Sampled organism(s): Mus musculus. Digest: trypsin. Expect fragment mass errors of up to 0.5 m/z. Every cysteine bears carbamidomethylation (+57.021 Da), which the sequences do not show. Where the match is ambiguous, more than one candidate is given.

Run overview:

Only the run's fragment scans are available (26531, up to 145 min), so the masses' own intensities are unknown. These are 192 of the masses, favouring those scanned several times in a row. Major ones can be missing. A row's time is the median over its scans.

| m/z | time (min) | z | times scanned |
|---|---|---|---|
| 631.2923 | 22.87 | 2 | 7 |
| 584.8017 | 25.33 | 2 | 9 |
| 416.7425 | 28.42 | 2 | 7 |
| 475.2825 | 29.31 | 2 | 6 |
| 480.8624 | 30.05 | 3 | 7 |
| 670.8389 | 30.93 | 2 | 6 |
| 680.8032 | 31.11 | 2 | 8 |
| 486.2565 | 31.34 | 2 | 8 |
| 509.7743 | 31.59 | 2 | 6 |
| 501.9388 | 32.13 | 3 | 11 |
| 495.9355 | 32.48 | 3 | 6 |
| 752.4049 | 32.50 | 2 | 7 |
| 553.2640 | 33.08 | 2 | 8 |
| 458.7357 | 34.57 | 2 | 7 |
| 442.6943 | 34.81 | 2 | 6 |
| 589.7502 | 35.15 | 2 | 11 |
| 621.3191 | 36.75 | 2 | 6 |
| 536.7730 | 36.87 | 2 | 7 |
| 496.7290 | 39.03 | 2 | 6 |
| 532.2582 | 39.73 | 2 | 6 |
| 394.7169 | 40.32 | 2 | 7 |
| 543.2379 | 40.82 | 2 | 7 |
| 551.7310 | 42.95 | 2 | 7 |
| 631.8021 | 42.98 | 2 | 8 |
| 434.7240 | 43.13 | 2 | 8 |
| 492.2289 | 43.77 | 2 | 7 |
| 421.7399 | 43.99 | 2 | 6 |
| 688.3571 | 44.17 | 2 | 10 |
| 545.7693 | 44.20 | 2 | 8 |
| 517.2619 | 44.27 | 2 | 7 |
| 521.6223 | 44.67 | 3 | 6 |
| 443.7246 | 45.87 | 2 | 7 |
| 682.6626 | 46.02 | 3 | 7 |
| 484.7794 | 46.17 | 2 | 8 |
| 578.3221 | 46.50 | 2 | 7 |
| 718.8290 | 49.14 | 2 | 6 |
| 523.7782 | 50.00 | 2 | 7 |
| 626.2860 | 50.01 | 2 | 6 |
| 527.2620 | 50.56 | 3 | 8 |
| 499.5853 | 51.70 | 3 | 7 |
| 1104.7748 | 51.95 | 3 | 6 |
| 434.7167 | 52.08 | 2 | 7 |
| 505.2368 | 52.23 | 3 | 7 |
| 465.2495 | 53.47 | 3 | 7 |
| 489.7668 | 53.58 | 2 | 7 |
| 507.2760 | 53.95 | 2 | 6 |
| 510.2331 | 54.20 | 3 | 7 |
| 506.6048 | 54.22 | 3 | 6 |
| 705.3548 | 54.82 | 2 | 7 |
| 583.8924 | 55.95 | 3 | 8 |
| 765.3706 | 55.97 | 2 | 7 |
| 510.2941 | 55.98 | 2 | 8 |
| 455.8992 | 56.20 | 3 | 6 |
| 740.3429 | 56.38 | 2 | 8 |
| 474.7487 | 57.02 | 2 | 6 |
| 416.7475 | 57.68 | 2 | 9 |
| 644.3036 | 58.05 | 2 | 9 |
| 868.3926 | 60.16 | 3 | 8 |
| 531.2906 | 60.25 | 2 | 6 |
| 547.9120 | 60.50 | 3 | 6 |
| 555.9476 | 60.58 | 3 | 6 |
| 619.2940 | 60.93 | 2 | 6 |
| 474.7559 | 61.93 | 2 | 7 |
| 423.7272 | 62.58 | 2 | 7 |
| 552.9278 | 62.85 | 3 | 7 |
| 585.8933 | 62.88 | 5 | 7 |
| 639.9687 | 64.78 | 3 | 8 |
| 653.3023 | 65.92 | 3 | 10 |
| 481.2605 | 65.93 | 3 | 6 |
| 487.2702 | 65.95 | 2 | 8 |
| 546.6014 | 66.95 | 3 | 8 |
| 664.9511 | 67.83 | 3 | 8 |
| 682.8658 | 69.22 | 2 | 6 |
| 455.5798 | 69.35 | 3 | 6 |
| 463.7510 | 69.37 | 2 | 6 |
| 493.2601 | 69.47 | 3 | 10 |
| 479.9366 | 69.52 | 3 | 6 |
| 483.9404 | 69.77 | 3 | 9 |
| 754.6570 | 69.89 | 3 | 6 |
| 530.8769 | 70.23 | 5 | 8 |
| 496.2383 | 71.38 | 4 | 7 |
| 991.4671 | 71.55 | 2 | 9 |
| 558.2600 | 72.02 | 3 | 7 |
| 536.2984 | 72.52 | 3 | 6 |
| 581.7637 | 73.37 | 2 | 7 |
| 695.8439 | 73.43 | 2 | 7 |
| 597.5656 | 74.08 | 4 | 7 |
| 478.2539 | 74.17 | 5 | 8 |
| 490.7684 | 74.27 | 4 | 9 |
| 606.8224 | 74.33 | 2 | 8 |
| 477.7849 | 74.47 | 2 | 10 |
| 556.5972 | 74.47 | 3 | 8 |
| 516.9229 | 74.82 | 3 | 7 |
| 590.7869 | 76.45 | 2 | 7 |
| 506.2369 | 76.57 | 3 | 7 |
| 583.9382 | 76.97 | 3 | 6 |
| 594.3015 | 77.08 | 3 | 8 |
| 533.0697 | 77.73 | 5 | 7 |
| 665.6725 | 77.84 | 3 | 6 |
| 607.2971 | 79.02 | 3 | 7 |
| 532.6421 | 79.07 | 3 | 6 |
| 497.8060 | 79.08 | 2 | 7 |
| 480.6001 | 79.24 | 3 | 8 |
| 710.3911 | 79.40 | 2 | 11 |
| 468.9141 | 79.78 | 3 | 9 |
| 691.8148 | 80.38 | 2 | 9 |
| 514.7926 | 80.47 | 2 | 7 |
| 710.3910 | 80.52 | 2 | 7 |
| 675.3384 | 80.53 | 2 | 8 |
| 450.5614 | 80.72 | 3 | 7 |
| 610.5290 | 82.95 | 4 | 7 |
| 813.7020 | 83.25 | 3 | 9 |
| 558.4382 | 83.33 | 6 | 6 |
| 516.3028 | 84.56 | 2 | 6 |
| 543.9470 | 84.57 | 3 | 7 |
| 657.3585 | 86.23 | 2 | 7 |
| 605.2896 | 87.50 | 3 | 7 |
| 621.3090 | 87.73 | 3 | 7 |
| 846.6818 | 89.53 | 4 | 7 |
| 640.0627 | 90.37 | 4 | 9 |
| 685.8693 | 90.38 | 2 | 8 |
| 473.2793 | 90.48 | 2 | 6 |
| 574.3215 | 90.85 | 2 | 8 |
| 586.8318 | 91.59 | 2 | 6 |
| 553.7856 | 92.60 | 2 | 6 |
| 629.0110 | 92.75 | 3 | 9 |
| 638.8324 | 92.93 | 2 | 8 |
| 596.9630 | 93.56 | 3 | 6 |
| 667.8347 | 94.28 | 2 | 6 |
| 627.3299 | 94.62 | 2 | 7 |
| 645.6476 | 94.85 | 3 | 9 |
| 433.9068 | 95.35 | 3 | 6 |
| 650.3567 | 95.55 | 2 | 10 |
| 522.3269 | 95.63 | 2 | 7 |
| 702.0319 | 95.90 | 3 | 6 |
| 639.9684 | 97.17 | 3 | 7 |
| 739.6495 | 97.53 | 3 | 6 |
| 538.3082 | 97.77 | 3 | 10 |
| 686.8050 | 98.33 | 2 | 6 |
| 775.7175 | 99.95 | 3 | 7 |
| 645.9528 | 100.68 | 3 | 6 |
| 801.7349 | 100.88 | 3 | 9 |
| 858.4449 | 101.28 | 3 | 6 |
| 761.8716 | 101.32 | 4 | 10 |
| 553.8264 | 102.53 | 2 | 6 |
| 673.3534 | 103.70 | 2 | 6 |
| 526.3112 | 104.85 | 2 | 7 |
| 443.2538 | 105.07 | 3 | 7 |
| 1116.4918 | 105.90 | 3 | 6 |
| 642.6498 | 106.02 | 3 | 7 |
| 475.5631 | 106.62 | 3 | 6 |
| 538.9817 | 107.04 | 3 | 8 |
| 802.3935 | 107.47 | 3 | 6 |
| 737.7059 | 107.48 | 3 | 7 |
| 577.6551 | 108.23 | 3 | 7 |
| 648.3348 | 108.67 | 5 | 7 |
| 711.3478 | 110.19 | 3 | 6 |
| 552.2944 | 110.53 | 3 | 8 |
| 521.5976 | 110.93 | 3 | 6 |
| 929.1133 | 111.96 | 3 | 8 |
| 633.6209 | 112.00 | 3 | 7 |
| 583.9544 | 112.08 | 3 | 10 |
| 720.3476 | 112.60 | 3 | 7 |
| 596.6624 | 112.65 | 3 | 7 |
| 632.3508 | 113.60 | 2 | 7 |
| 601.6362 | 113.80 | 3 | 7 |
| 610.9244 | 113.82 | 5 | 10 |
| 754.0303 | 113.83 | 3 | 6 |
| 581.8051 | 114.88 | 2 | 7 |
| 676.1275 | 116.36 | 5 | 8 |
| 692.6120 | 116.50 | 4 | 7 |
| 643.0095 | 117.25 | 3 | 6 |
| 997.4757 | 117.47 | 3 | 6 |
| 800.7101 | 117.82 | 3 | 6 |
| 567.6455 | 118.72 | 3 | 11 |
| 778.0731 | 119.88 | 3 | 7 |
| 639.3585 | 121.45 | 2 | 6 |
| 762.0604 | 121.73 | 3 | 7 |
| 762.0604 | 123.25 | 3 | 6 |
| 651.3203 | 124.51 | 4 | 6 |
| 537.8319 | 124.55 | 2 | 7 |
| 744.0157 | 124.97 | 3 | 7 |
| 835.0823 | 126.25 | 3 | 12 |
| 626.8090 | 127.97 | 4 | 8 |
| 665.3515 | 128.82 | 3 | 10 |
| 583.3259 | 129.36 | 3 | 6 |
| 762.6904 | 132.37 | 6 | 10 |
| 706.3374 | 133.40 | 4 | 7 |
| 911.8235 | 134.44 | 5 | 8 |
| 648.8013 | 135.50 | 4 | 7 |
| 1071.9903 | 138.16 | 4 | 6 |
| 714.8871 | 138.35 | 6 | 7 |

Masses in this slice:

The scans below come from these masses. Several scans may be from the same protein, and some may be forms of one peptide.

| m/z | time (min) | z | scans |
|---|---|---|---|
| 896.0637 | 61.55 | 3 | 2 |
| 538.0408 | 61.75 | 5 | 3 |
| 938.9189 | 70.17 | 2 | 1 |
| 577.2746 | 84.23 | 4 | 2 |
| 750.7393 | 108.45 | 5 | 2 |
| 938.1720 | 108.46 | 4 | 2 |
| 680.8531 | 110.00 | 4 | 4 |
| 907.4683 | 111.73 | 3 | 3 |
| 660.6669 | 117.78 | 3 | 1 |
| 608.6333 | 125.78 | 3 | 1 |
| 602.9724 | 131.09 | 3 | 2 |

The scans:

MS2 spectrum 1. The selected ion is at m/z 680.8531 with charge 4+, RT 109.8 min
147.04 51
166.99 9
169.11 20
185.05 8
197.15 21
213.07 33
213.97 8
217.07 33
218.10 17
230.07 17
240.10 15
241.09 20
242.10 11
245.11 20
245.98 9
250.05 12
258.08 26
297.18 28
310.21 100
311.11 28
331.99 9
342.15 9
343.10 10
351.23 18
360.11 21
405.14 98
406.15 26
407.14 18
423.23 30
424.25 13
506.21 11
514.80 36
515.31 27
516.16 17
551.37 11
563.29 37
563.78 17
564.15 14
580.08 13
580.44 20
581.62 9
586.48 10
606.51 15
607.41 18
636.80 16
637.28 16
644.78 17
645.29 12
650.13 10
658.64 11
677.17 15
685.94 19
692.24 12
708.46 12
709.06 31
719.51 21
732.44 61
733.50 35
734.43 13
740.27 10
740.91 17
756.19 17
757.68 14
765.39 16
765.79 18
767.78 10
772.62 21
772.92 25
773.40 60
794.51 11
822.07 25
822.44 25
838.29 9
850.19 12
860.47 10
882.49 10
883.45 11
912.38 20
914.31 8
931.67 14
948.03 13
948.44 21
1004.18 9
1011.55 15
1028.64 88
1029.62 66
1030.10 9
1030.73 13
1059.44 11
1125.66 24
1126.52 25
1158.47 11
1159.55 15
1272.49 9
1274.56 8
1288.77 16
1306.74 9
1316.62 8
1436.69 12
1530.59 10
Interpretation: CPFPPRPEN(deam)GYVNYPAKPVLLYK
How sure: 85%
Alternatives: none
Protein: Beta-2-glycoprotein 1 (Apoh, Q01339)
Peak identities:
y1	147.04
a2	230.07
b2-H2O	240.10
b2	258.08
y2	310.21
b3	405.14
b3+i	406.15
y3	423.23
y9²⁺	514.80
b12²⁺	708.46
y6	732.44
y6+i	733.50
b13²⁺	765.79
y7	860.47
y8	931.67
y9	1028.64
y9+i	1029.62
y11-NH3	1288.77
b11	1316.62

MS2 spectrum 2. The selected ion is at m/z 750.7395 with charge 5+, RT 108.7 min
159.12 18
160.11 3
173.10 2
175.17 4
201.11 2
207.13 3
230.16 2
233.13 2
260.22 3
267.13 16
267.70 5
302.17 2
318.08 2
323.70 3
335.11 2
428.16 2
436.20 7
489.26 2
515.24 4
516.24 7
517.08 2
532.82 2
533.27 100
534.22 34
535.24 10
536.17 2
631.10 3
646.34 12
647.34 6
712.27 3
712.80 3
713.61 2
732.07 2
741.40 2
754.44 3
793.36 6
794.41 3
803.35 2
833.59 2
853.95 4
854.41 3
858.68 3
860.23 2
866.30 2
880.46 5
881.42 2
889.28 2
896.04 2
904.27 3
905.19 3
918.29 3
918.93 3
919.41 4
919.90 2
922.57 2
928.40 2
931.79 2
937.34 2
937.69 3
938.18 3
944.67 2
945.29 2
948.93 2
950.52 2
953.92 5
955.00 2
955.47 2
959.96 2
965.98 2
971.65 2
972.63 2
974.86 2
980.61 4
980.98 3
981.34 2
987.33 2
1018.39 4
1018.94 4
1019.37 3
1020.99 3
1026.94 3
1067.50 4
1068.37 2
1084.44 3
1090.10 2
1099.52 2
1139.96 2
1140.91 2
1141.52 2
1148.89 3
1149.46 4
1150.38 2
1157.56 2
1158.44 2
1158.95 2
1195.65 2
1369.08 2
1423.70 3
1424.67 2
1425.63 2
Interpretation: ATFGCHETYKLDGPEEAECTKTGTWSFLPTCR
How sure: 99%
Alternatives: none
Protein: Beta-2-glycoprotein 1 (Apoh, Q01339)
Peak identities:
imm(W)	159.12
b2	173.10
y1	175.17
y4²⁺	267.13
y2	335.11
y3	436.20
y4-H2O	515.24
y4-NH3	516.24
y4-NH3+i	517.08
y4	533.27
y4+i	534.22
y5	646.34
y5+i	647.34
y6	793.36
y6+i	794.41
b7	803.35
y7	880.46
y7+i	881.42
b17²⁺	953.92
b9	1067.50
b9+i	1068.37
b10	1195.65

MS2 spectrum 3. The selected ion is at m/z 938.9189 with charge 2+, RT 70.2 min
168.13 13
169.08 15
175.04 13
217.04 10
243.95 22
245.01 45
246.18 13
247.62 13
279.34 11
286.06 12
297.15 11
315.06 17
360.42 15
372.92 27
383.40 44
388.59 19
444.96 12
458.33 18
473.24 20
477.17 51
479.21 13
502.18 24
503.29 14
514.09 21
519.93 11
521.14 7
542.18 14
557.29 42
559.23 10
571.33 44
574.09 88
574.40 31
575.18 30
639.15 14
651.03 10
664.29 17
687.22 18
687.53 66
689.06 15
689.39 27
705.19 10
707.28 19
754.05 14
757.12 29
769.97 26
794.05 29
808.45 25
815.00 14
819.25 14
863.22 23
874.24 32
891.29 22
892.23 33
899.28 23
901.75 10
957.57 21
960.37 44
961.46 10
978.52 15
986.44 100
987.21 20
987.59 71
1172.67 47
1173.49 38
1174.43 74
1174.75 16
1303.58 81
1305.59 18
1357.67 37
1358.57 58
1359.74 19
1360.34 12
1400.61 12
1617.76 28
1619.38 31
Interpretation: CTEEGKWSPDIPACAR
How sure: 99%
Alternatives: none
Protein: Beta-2-glycoprotein 1 (Apoh, Q01339)
Peak identities:
y1	175.04
b2-H2O	243.95
y4	477.17
b4-H2O	502.18
b4	519.93
b5-H2O	559.23
y5	574.09
y11²⁺	651.03
y6	687.53
b6	705.19
y14²⁺	808.45
b7-NH3	874.24
b7	891.29
y8	899.28
b8-H2O	960.37
b8-H2O+i	961.46
b8	978.52
y9	986.44
y10	1172.67
y10+i	1173.49
b11	1303.58
y12	1357.67
b12	1400.61

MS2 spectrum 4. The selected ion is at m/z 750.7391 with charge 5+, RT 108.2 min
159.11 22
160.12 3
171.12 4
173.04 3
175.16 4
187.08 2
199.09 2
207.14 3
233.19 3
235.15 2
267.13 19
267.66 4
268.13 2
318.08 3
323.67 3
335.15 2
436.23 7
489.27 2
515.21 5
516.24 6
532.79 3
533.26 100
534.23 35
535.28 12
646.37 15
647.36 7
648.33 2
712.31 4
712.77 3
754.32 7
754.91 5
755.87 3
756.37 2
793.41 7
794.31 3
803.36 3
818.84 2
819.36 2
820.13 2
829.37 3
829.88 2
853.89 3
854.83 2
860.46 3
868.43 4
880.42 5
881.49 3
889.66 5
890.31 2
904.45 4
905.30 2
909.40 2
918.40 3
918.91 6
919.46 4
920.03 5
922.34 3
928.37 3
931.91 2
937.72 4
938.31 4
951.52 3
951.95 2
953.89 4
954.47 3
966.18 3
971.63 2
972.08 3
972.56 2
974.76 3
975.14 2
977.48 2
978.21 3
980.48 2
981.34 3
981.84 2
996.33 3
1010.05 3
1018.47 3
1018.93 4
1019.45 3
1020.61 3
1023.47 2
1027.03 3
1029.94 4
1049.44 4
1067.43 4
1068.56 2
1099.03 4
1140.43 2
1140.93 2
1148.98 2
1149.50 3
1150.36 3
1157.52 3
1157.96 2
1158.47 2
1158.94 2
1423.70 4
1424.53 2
The same precursor as scan 2 and at about the same time. Recurring here: that scan's y1, y2, y3, y4, y4²⁺, y5, y6 and y7.
Interpretation: ATFGCHETYKLDGPEEAECTKTGTWSFLPTCR
How sure: 99%
Alternatives: none
Protein: Beta-2-glycoprotein 1 (Apoh, Q01339)
Peak identities:
imm(W)	159.11
b2	173.04
y1	175.16
y4²⁺	267.13
y2	335.15
y3	436.23
y4-H2O	515.21
y4-NH3	516.24
y4	533.26
y4+i	534.23
y5	646.37
y5+i	647.36
y6	793.41
y6+i	794.31
b7	803.36
y7	880.42
y7+i	881.49
b8	904.45
b8+i	905.30
b16²⁺	918.40
b17²⁺	953.89
b18²⁺	1018.47
b9	1067.43
b9+i	1068.56
b20²⁺	1148.98

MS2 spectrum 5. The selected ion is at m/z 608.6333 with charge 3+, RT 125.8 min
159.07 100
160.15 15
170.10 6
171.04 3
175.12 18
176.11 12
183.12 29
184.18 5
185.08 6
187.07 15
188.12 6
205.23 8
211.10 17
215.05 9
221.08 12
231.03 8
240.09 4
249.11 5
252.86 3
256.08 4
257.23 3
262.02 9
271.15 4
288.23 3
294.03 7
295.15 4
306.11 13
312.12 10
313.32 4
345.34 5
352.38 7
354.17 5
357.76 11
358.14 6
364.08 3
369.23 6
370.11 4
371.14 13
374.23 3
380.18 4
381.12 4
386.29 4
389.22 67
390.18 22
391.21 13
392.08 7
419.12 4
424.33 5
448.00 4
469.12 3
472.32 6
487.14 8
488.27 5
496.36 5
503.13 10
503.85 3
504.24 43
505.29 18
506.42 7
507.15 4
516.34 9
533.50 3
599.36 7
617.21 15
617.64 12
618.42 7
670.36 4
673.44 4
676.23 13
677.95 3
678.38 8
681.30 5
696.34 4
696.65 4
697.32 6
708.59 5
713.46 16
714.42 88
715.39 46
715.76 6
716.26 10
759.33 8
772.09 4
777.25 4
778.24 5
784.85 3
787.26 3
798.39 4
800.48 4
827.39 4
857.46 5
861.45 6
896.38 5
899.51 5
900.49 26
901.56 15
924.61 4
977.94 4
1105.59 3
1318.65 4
Interpretation: FTCPLTGM(ox)WPIN(deam)TLR
How sure: 95%
Alternatives: none
Protein: Beta-2-glycoprotein 1 (Apoh, Q01339)
Peak identities:
imm(W)	159.07
y1	175.12
b3²⁺	205.23
a2	221.08
b2-H2O	231.03
b2	249.11
y2-NH3	271.15
y2	288.23
y6²⁺	357.76
y3-H2O	371.14
y3	389.22
y3+i	390.18
y4	504.24
y4+i	505.29
y5-H2O	599.36
y5	617.21
y6	714.42
y6+i	715.39
b7-H2O	759.33
y7	900.49
y7+i	901.56
y11	1318.65

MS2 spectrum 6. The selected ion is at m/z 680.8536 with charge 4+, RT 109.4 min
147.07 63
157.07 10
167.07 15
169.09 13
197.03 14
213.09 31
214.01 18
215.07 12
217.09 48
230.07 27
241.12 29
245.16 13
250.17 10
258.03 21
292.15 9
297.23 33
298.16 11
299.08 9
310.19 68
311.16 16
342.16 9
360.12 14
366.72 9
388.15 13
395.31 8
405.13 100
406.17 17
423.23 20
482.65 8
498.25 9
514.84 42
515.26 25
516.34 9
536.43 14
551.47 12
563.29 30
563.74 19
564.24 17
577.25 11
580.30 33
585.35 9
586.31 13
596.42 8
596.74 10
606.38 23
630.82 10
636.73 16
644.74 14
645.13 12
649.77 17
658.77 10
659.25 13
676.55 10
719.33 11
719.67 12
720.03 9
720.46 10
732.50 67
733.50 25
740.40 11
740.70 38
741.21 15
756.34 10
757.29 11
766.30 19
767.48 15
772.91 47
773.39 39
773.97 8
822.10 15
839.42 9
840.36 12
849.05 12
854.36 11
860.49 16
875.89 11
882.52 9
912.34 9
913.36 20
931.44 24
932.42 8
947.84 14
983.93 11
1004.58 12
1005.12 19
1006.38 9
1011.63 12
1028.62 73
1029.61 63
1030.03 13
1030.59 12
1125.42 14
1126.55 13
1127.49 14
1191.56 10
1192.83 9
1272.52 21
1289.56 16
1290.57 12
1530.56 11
Same precursor as scan 1 and at about the same time. Recurring here: scan 1's b3, y1, y2, y3, y6, y7, y9 and y9²⁺.
Interpretation: CPFPPRPEN(deam)GYVNYPAKPVLLYK
How sure: 65%
Alternatives: CPFPPR(cit)PENGYVNYPAKPVLLYK 20%
Protein: Beta-2-glycoprotein 1 (Apoh, Q01339)
Peak identities (top candidate):
y1	147.07
a2	230.07
b2	258.03
y2-H2O	292.15
y2	310.19
y6²⁺	366.72
b3	405.13
y3	423.23
y9²⁺	514.84
y4	536.43
b10²⁺	577.25
y10²⁺	596.42
b11-H2O²⁺	649.77
b11²⁺	659.25
p-H2O⁴⁺	676.55
y6	732.50
y6+i	733.50
y19³⁺	740.70
b13-H2O²⁺	756.34
y20³⁺	772.91
y7	860.49
y9-NH3	1011.63
y9	1028.62
y10	1191.56

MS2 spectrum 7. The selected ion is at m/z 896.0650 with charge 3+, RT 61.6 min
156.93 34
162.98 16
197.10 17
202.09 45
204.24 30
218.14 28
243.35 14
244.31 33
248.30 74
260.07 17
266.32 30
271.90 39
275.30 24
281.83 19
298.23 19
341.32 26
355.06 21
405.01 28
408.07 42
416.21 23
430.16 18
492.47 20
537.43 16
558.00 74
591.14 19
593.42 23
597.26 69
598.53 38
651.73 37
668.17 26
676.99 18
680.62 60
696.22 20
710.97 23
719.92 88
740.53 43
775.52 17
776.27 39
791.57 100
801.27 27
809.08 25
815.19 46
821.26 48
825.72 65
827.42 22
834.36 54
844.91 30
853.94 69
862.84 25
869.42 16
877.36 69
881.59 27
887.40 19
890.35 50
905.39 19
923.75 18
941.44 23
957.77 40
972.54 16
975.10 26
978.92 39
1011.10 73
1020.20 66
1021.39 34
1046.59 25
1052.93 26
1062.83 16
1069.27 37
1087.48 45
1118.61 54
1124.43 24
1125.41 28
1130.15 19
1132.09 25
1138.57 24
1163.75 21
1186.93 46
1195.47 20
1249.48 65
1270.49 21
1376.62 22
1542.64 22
Interpretation: DKATFGCHETYKLDGPEEAECTK
How sure: 99%
Alternatives: none
Protein: Beta-2-glycoprotein 1 (Apoh, Q01339)
Peak identities:
y2	248.30
y3	408.07
b4	416.21
y5-NH3	591.14
b12-H2O²⁺	710.97
b12²⁺	719.92
b13²⁺	776.27
y20³⁺	791.57
y21³⁺	815.19
y14²⁺	821.26
b14²⁺	834.36
b15²⁺	862.84
p-H2O³⁺	890.35
y9	1020.20
y9+i	1021.39
y18²⁺	1062.83
y20²⁺	1186.93
b22²⁺	1270.49
y12	1376.62

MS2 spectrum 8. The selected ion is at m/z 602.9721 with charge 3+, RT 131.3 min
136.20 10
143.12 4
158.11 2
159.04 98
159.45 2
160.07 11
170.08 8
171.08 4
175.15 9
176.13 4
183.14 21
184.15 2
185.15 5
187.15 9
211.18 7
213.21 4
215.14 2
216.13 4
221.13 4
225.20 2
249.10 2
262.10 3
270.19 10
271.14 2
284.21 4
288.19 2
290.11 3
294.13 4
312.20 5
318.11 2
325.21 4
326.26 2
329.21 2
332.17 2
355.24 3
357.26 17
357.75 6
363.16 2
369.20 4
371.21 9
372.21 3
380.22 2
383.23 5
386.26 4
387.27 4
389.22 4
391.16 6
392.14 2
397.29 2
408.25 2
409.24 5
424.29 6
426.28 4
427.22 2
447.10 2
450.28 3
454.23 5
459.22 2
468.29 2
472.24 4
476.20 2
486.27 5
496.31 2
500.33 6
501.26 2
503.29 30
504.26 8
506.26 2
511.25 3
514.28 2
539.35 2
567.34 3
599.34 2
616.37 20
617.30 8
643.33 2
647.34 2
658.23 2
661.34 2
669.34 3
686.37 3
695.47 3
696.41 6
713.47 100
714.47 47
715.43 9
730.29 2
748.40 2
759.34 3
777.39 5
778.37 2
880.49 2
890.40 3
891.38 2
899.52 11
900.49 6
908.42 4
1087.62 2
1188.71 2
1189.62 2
Relative to scan 5, this peptide measures about 16.98 Da lighter. The peaks in common include that scan's b2, y1, y2 and y6²⁺.
Interpretation: FTCPLTGMWPINTLR
How sure: 99%
Alternatives: none
Protein: Beta-2-glycoprotein 1 (Apoh, Q01339)
Peak identities:
y1-NH3	158.11
imm(W)	159.04
y1	175.15
a2	221.13
b2	249.10
y2-H2O	270.19
y2	288.19
y6²⁺	357.26
y3-H2O	371.21
b3-H2O	391.16
b3-H2O+i	392.14
b3	409.24
y7²⁺	450.28
y4-NH3	486.27
y4	503.29
y4+i	504.26
b4	506.26
y5	616.37
y5+i	617.30
y6-H2O	695.47
y6-NH3	696.41
y6	713.47
y6+i	714.47
b7-H2O	759.34
b7	777.39
b7+i	778.37
b8-H2O	890.40
y7	899.52
y7+i	900.49
b8	908.42
y9	1087.62
y10	1188.71

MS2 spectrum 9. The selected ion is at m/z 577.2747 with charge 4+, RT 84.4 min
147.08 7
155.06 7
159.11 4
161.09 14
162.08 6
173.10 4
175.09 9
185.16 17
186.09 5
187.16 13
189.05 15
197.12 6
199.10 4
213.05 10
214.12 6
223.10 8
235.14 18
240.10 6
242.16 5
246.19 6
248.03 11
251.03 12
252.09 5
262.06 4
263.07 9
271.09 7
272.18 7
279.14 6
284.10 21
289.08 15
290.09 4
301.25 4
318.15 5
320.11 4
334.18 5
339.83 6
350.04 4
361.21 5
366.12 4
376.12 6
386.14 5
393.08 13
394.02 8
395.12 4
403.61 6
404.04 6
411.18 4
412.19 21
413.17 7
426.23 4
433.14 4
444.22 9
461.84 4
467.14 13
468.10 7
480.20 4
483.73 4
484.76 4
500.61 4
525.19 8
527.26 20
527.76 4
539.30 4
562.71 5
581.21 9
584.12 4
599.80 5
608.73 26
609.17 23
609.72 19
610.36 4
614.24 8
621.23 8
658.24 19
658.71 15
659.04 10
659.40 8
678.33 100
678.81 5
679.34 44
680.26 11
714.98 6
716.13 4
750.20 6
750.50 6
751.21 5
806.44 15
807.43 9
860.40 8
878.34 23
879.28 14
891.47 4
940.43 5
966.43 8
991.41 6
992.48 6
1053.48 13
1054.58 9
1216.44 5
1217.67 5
Interpretation: TSYDPGEQIVYSCKPGYVSR
How sure: 99%
Alternatives: none
Protein: Beta-2-glycoprotein 1 (Apoh, Q01339)
Peak identities:
a2	161.09
y1	175.09
b2	189.05
y2	262.06
y3	361.21
b4	467.14
y9²⁺	527.26
y5	581.21
y10²⁺	608.73
b6	621.23
y11²⁺	658.24
y6	678.33
y12²⁺	714.98
b7	750.20
y7	806.44
y7+i	807.43
b8	878.34
b8+i	879.28
y8	966.43
b9	991.41
y9	1053.48
y9+i	1054.58

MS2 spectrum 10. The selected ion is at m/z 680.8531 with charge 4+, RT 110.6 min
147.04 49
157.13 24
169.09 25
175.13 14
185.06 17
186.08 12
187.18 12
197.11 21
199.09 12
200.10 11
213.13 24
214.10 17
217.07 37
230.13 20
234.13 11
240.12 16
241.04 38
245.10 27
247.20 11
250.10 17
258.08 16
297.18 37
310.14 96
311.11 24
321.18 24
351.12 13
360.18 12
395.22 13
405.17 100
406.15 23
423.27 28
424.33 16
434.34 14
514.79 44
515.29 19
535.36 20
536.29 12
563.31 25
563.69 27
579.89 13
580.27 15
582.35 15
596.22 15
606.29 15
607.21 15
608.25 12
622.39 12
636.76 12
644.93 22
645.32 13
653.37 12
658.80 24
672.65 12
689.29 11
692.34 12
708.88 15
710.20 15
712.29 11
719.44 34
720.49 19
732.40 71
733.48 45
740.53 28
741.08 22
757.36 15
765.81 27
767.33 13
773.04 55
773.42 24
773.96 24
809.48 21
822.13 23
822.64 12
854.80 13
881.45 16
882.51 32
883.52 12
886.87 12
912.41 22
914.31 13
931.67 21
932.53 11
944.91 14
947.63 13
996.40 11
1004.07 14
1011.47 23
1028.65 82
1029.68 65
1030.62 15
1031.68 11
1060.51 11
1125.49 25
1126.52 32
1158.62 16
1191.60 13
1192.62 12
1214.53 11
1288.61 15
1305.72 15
Same precursor as scan 1. Shared peaks include scan 1's b13²⁺, y1, y2, y3, y6, y8, y9 and y9²⁺.
Interpretation: CPFPPRPEN(deam)GYVNYPAKPVLLYK
How sure: 75%
Alternatives: CPFPPR(cit)PENGYVNYPAKPVLLYK 15%
Protein: Beta-2-glycoprotein 1 (Apoh, Q01339)
Peak identities (top candidate):
y1	147.04
a2	230.13
b2	258.08
y2	310.14
b3	405.17
b3+i	406.15
y3	423.27
y9²⁺	514.79
y4	536.29
y11²⁺	653.37
b11²⁺	658.80
y6	732.40
y6+i	733.48
b13²⁺	765.81
y20³⁺	773.04
y8	931.67
y8+i	932.53
y9	1028.65
y9+i	1029.68
a10	1125.49
y20²⁺	1158.62
y10	1191.60
y10+i	1192.62
y11	1305.72

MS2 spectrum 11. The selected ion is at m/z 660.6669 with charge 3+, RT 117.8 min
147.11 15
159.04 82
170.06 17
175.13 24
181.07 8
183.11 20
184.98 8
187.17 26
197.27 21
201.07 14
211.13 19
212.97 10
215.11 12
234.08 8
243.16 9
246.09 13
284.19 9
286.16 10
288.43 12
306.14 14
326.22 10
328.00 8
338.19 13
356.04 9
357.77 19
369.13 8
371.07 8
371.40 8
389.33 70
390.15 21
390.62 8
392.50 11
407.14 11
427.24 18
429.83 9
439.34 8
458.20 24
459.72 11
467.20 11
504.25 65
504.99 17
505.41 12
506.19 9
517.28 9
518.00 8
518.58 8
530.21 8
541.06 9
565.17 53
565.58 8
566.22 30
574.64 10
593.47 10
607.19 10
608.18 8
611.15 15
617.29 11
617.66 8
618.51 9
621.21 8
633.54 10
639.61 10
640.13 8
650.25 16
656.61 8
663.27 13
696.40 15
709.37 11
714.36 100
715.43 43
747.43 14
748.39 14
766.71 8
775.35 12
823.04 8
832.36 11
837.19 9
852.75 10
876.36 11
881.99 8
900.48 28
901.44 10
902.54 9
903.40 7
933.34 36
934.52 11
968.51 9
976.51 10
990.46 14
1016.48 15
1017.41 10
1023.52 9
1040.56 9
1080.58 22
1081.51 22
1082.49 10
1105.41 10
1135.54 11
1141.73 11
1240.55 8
Against scan 5, the neutral mass is about 156.10 Da heavier. The peaks in common include scan 5's y1, y3, y4, y5, y6 and y7.
Interpretation: RFTCPLTGM(ox)WPIN(deam)TLR
How sure: 98%
Alternatives: none
Protein: Beta-2-glycoprotein 1 (Apoh, Q01339)
Peak identities:
imm(W)	159.04
y1	175.13
b2-H2O	286.16
y3-H2O	371.40
y3	389.33
y3+i	390.15
b8²⁺	467.20
y4	504.25
b9²⁺	541.06
b4	565.17
y5	617.29
y6-H2O	696.40
y6	714.36
y6+i	715.43
b6	775.35
b7	876.36
y7	900.48
y7+i	901.44
b8	933.34
b8+i	934.52
b9	1080.58

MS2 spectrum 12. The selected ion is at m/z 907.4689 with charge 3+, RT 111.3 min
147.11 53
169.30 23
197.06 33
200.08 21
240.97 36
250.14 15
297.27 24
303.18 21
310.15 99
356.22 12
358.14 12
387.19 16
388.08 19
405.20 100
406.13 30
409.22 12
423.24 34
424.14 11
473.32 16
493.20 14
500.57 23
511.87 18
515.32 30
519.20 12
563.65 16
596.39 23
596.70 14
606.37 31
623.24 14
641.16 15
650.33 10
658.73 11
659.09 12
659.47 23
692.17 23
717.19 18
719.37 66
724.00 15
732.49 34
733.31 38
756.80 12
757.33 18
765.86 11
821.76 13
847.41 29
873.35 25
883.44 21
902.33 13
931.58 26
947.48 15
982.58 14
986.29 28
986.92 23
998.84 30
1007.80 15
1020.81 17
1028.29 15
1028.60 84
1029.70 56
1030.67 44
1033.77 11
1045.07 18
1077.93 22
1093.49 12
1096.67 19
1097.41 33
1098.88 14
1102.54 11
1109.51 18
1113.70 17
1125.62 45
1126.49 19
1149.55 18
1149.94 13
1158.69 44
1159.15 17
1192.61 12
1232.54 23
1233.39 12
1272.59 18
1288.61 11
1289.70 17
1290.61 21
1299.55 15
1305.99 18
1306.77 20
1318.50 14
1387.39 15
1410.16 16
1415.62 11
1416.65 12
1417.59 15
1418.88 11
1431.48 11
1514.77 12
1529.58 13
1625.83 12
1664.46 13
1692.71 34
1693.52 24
The same neutral mass as scan 1, at another charge, but 2 min later. Shared peaks include that scan's y1, y2, y3, y6, y8 and y9.
Interpretation: CPFPPRPEN(deam)GYVNYPAKPVLLYK
How sure: 80%
Alternatives: none
Protein: Beta-2-glycoprotein 1 (Apoh, Q01339), if the peptide is right
Peak identities:
y1	147.11
y2	310.15
b3-H2O	387.19
b3 or y3-H2O	405.20
y3	423.24
y3+i	424.14
y10²⁺	596.39
b11²⁺	659.09
y6	732.49
y8	931.58
y9	1028.60
y9+i	1029.70
b19²⁺	1093.49
b20²⁺	1149.55
y20²⁺	1158.69
b12	1415.62
b12+i	1416.65
b13	1529.58
b14	1692.71
b14+i	1693.52

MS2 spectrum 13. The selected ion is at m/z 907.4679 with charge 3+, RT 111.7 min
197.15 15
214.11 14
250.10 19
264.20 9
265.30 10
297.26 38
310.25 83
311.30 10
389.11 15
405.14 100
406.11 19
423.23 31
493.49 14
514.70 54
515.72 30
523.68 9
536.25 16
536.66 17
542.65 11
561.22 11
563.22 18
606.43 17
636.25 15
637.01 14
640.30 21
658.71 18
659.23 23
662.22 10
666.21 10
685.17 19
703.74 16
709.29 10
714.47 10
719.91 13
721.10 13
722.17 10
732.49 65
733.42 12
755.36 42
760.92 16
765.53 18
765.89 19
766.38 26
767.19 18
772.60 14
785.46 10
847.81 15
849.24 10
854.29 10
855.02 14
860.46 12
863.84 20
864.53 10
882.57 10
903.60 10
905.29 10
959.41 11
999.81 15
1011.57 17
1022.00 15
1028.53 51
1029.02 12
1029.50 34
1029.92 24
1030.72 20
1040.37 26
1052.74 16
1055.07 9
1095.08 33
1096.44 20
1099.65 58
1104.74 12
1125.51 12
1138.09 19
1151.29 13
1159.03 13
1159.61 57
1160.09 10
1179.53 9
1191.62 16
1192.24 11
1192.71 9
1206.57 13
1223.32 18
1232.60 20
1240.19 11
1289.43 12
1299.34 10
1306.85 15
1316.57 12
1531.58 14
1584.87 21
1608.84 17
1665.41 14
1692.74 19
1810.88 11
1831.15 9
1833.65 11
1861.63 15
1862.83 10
The same neutral mass as scan 1, in a different charge state, but 2 min later. Recurring here: scan 1's b11, b13²⁺, y2, y3, y6, y7, y9 and y9²⁺.
Interpretation: CPFPPRPEN(deam)GYVNYPAKPVLLYK
How sure: 95%
Alternatives: none
Protein: Beta-2-glycoprotein 1 (Apoh, Q01339)
Peak identities:
y2	310.25
b3	405.14
b3+i	406.11
y3	423.23
y9²⁺	514.70
y4	536.25
b11²⁺	659.23
y6-H2O	714.47
y6	732.49
y6+i	733.42
b6	755.36
b13²⁺	765.53
y7	860.46
y9-NH3	1011.57
y9	1028.53
b9	1096.44
a10	1125.51
y10	1191.62
b21²⁺	1206.57
y21-H2O²⁺	1223.32
y21²⁺	1232.60
b11	1316.57
b14	1692.74

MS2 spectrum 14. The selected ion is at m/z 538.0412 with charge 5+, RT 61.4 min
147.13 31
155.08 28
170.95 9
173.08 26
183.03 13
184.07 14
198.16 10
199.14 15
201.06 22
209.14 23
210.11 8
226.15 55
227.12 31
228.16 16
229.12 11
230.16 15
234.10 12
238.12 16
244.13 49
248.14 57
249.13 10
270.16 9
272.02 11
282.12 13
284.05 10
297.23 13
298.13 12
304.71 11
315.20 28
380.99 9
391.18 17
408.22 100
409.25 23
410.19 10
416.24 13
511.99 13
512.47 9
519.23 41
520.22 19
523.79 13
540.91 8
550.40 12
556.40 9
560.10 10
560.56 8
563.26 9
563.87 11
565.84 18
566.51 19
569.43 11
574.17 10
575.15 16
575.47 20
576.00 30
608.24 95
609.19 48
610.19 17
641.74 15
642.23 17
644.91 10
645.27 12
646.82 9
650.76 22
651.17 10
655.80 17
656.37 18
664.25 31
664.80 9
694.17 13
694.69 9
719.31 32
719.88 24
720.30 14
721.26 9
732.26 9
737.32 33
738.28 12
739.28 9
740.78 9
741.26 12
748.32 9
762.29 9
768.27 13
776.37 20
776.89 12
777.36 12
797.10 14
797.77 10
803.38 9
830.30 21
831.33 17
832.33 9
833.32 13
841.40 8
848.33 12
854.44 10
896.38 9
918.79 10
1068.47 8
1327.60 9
The same neutral mass as scan 7, in a different charge state and at about the same time. Shared peaks include scan 7's b4, b12²⁺, b13²⁺, y2 and y3.
Interpretation: DKATFGCHETYKLDGPEEAECTK
How sure: 99%
Alternatives: none
Protein: Beta-2-glycoprotein 1 (Apoh, Q01339)
Peak identities:
y1	147.13
b2-H2O	226.15
y2-H2O	230.16
b2	244.13
y2	248.14
b5²⁺	282.12
b3	315.20
y3	408.22
y3+i	409.25
b4	416.24
y4-H2O	519.23
b9²⁺	523.79
b5	563.26
y5	608.24
y5+i	609.19
b11²⁺	655.80
b12²⁺	719.88
y6	737.32
y6+i	738.28
b7-H2O	762.29
b13²⁺	776.37
y7-H2O	848.33

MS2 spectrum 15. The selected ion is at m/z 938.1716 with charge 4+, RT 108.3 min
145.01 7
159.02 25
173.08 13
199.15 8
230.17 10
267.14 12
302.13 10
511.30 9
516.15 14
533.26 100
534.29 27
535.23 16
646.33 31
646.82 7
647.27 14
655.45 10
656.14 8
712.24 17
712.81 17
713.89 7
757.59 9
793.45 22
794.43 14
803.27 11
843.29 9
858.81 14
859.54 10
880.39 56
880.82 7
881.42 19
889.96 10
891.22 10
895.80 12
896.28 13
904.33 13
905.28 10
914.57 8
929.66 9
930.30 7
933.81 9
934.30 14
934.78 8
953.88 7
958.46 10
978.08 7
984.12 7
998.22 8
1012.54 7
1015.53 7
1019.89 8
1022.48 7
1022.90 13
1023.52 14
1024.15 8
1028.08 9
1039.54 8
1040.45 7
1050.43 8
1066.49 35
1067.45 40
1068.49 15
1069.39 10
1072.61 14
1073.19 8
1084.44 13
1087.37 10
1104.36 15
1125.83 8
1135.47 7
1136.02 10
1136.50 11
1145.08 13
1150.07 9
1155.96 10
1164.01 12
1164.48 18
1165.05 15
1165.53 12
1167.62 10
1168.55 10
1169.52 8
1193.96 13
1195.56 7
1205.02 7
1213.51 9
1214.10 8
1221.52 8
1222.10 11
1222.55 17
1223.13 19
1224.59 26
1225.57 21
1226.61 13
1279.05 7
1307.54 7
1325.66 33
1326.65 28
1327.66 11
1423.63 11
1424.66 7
Same neutral mass as scan 4, at another charge and at about the same time. The peaks in common include that scan's b8, b9, b17²⁺, y4, y4²⁺, y5, y6 and y7.
Interpretation: ATFGCHETYKLDGPEEAECTKTGTWSFLPTCR
How sure: 99%
Alternatives: none
Protein: Beta-2-glycoprotein 1 (Apoh, Q01339)
Peak identities:
a2	145.01
imm(W)	159.02
b2	173.08
y4²⁺	267.14
b3-H2O	302.13
y4	533.26
y4+i	534.29
y5	646.33
b12²⁺	712.24
y6	793.45
y6+i	794.43
b7	803.27
y7	880.39
b8	904.33
p-H2O⁴⁺	933.81
b17²⁺	953.88
y17²⁺	1022.48
y8	1066.49
b9	1067.45
b9+i	1068.49
y19²⁺	1135.47
y20²⁺	1164.48
y9	1167.62
b10	1195.56
y21²⁺	1221.52
y10	1224.59
y10+i	1225.57
y11-H2O	1307.54
y11	1325.66
y11+i	1326.65
b12 or y24²⁺	1423.63

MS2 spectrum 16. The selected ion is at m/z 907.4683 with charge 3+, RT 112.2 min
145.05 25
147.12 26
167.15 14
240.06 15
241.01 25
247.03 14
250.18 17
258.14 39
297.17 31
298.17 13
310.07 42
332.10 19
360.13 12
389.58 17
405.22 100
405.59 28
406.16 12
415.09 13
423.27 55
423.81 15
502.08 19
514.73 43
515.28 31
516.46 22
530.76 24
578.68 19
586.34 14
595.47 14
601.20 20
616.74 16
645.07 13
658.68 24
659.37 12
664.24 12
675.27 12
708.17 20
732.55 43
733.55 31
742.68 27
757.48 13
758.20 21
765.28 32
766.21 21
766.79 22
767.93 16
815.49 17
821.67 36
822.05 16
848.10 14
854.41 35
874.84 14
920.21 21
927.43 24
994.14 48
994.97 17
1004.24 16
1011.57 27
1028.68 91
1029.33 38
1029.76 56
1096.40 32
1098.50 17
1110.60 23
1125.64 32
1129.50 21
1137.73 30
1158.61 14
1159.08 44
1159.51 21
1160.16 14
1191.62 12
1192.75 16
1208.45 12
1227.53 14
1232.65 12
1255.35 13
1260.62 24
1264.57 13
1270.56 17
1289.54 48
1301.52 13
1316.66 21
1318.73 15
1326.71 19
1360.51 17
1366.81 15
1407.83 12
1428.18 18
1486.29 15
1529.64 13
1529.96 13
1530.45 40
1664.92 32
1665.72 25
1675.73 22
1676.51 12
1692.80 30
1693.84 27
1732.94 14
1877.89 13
The same neutral mass as scan 1, at another charge, but 2 min later. Shared peaks include that scan's b2, b3, b11, y1, y2, y3, y6 and y9.
Interpretation: CPFPPRPEN(deam)GYVNYPAKPVLLYK
How sure: 90%
Alternatives: none
Protein: Beta-2-glycoprotein 1 (Apoh, Q01339)
Peak identities:
y1	147.12
b2-H2O	240.06
b2	258.14
y2	310.07
b3	405.22
y3	423.27
y18³⁺ or b12²⁺	708.17
y6	732.55
b13²⁺	765.28
y21³⁺	822.05
y22³⁺	854.41
y9	1028.68
b9	1096.40
y20²⁺	1159.08
y10	1191.62
y21²⁺	1232.65
b11	1316.66
b13	1529.64
b14	1692.80
b14+i	1693.84

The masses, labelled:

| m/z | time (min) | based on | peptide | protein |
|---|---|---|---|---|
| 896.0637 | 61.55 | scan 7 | DKATFGCHETYKLDGPEEAECTK | Apoh |
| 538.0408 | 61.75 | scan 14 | DKATFGCHETYKLDGPEEAECTK | Apoh |
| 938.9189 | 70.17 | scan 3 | CTEEGKWSPDIPACAR | Apoh |
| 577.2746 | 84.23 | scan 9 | TSYDPGEQIVYSCKPGYVSR | Apoh |
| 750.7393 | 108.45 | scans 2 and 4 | ATFGCHETYKLDGPEEAECTKTGTWSFLPTCR | Apoh |
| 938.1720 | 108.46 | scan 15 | ATFGCHETYKLDGPEEAECTKTGTWSFLPTCR | Apoh |
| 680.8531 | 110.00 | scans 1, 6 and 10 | CPFPPRPEN(deam)GYVNYPAKPVLLYK | Apoh |
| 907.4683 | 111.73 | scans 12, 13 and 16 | CPFPPRPEN(deam)GYVNYPAKPVLLYK | Apoh |
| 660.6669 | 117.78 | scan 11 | RFTCPLTGM(ox)WPIN(deam)TLR | Apoh |
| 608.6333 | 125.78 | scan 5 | FTCPLTGM(ox)WPIN(deam)TLR | Apoh |
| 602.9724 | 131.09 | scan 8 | FTCPLTGMWPINTLR | Apoh |

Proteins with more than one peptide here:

- Scans 1, 2, 3, 4, 5, 6, 7, 8, 9, 10, 11, 13, 14, 15 and 16: 7 peptides of Beta-2-glycoprotein 1 (Apoh, Q01339). These scans cover residues 39-58, 63-78, 124-139 and 205-261 of its 345 residues. Scan 12 may belong here too.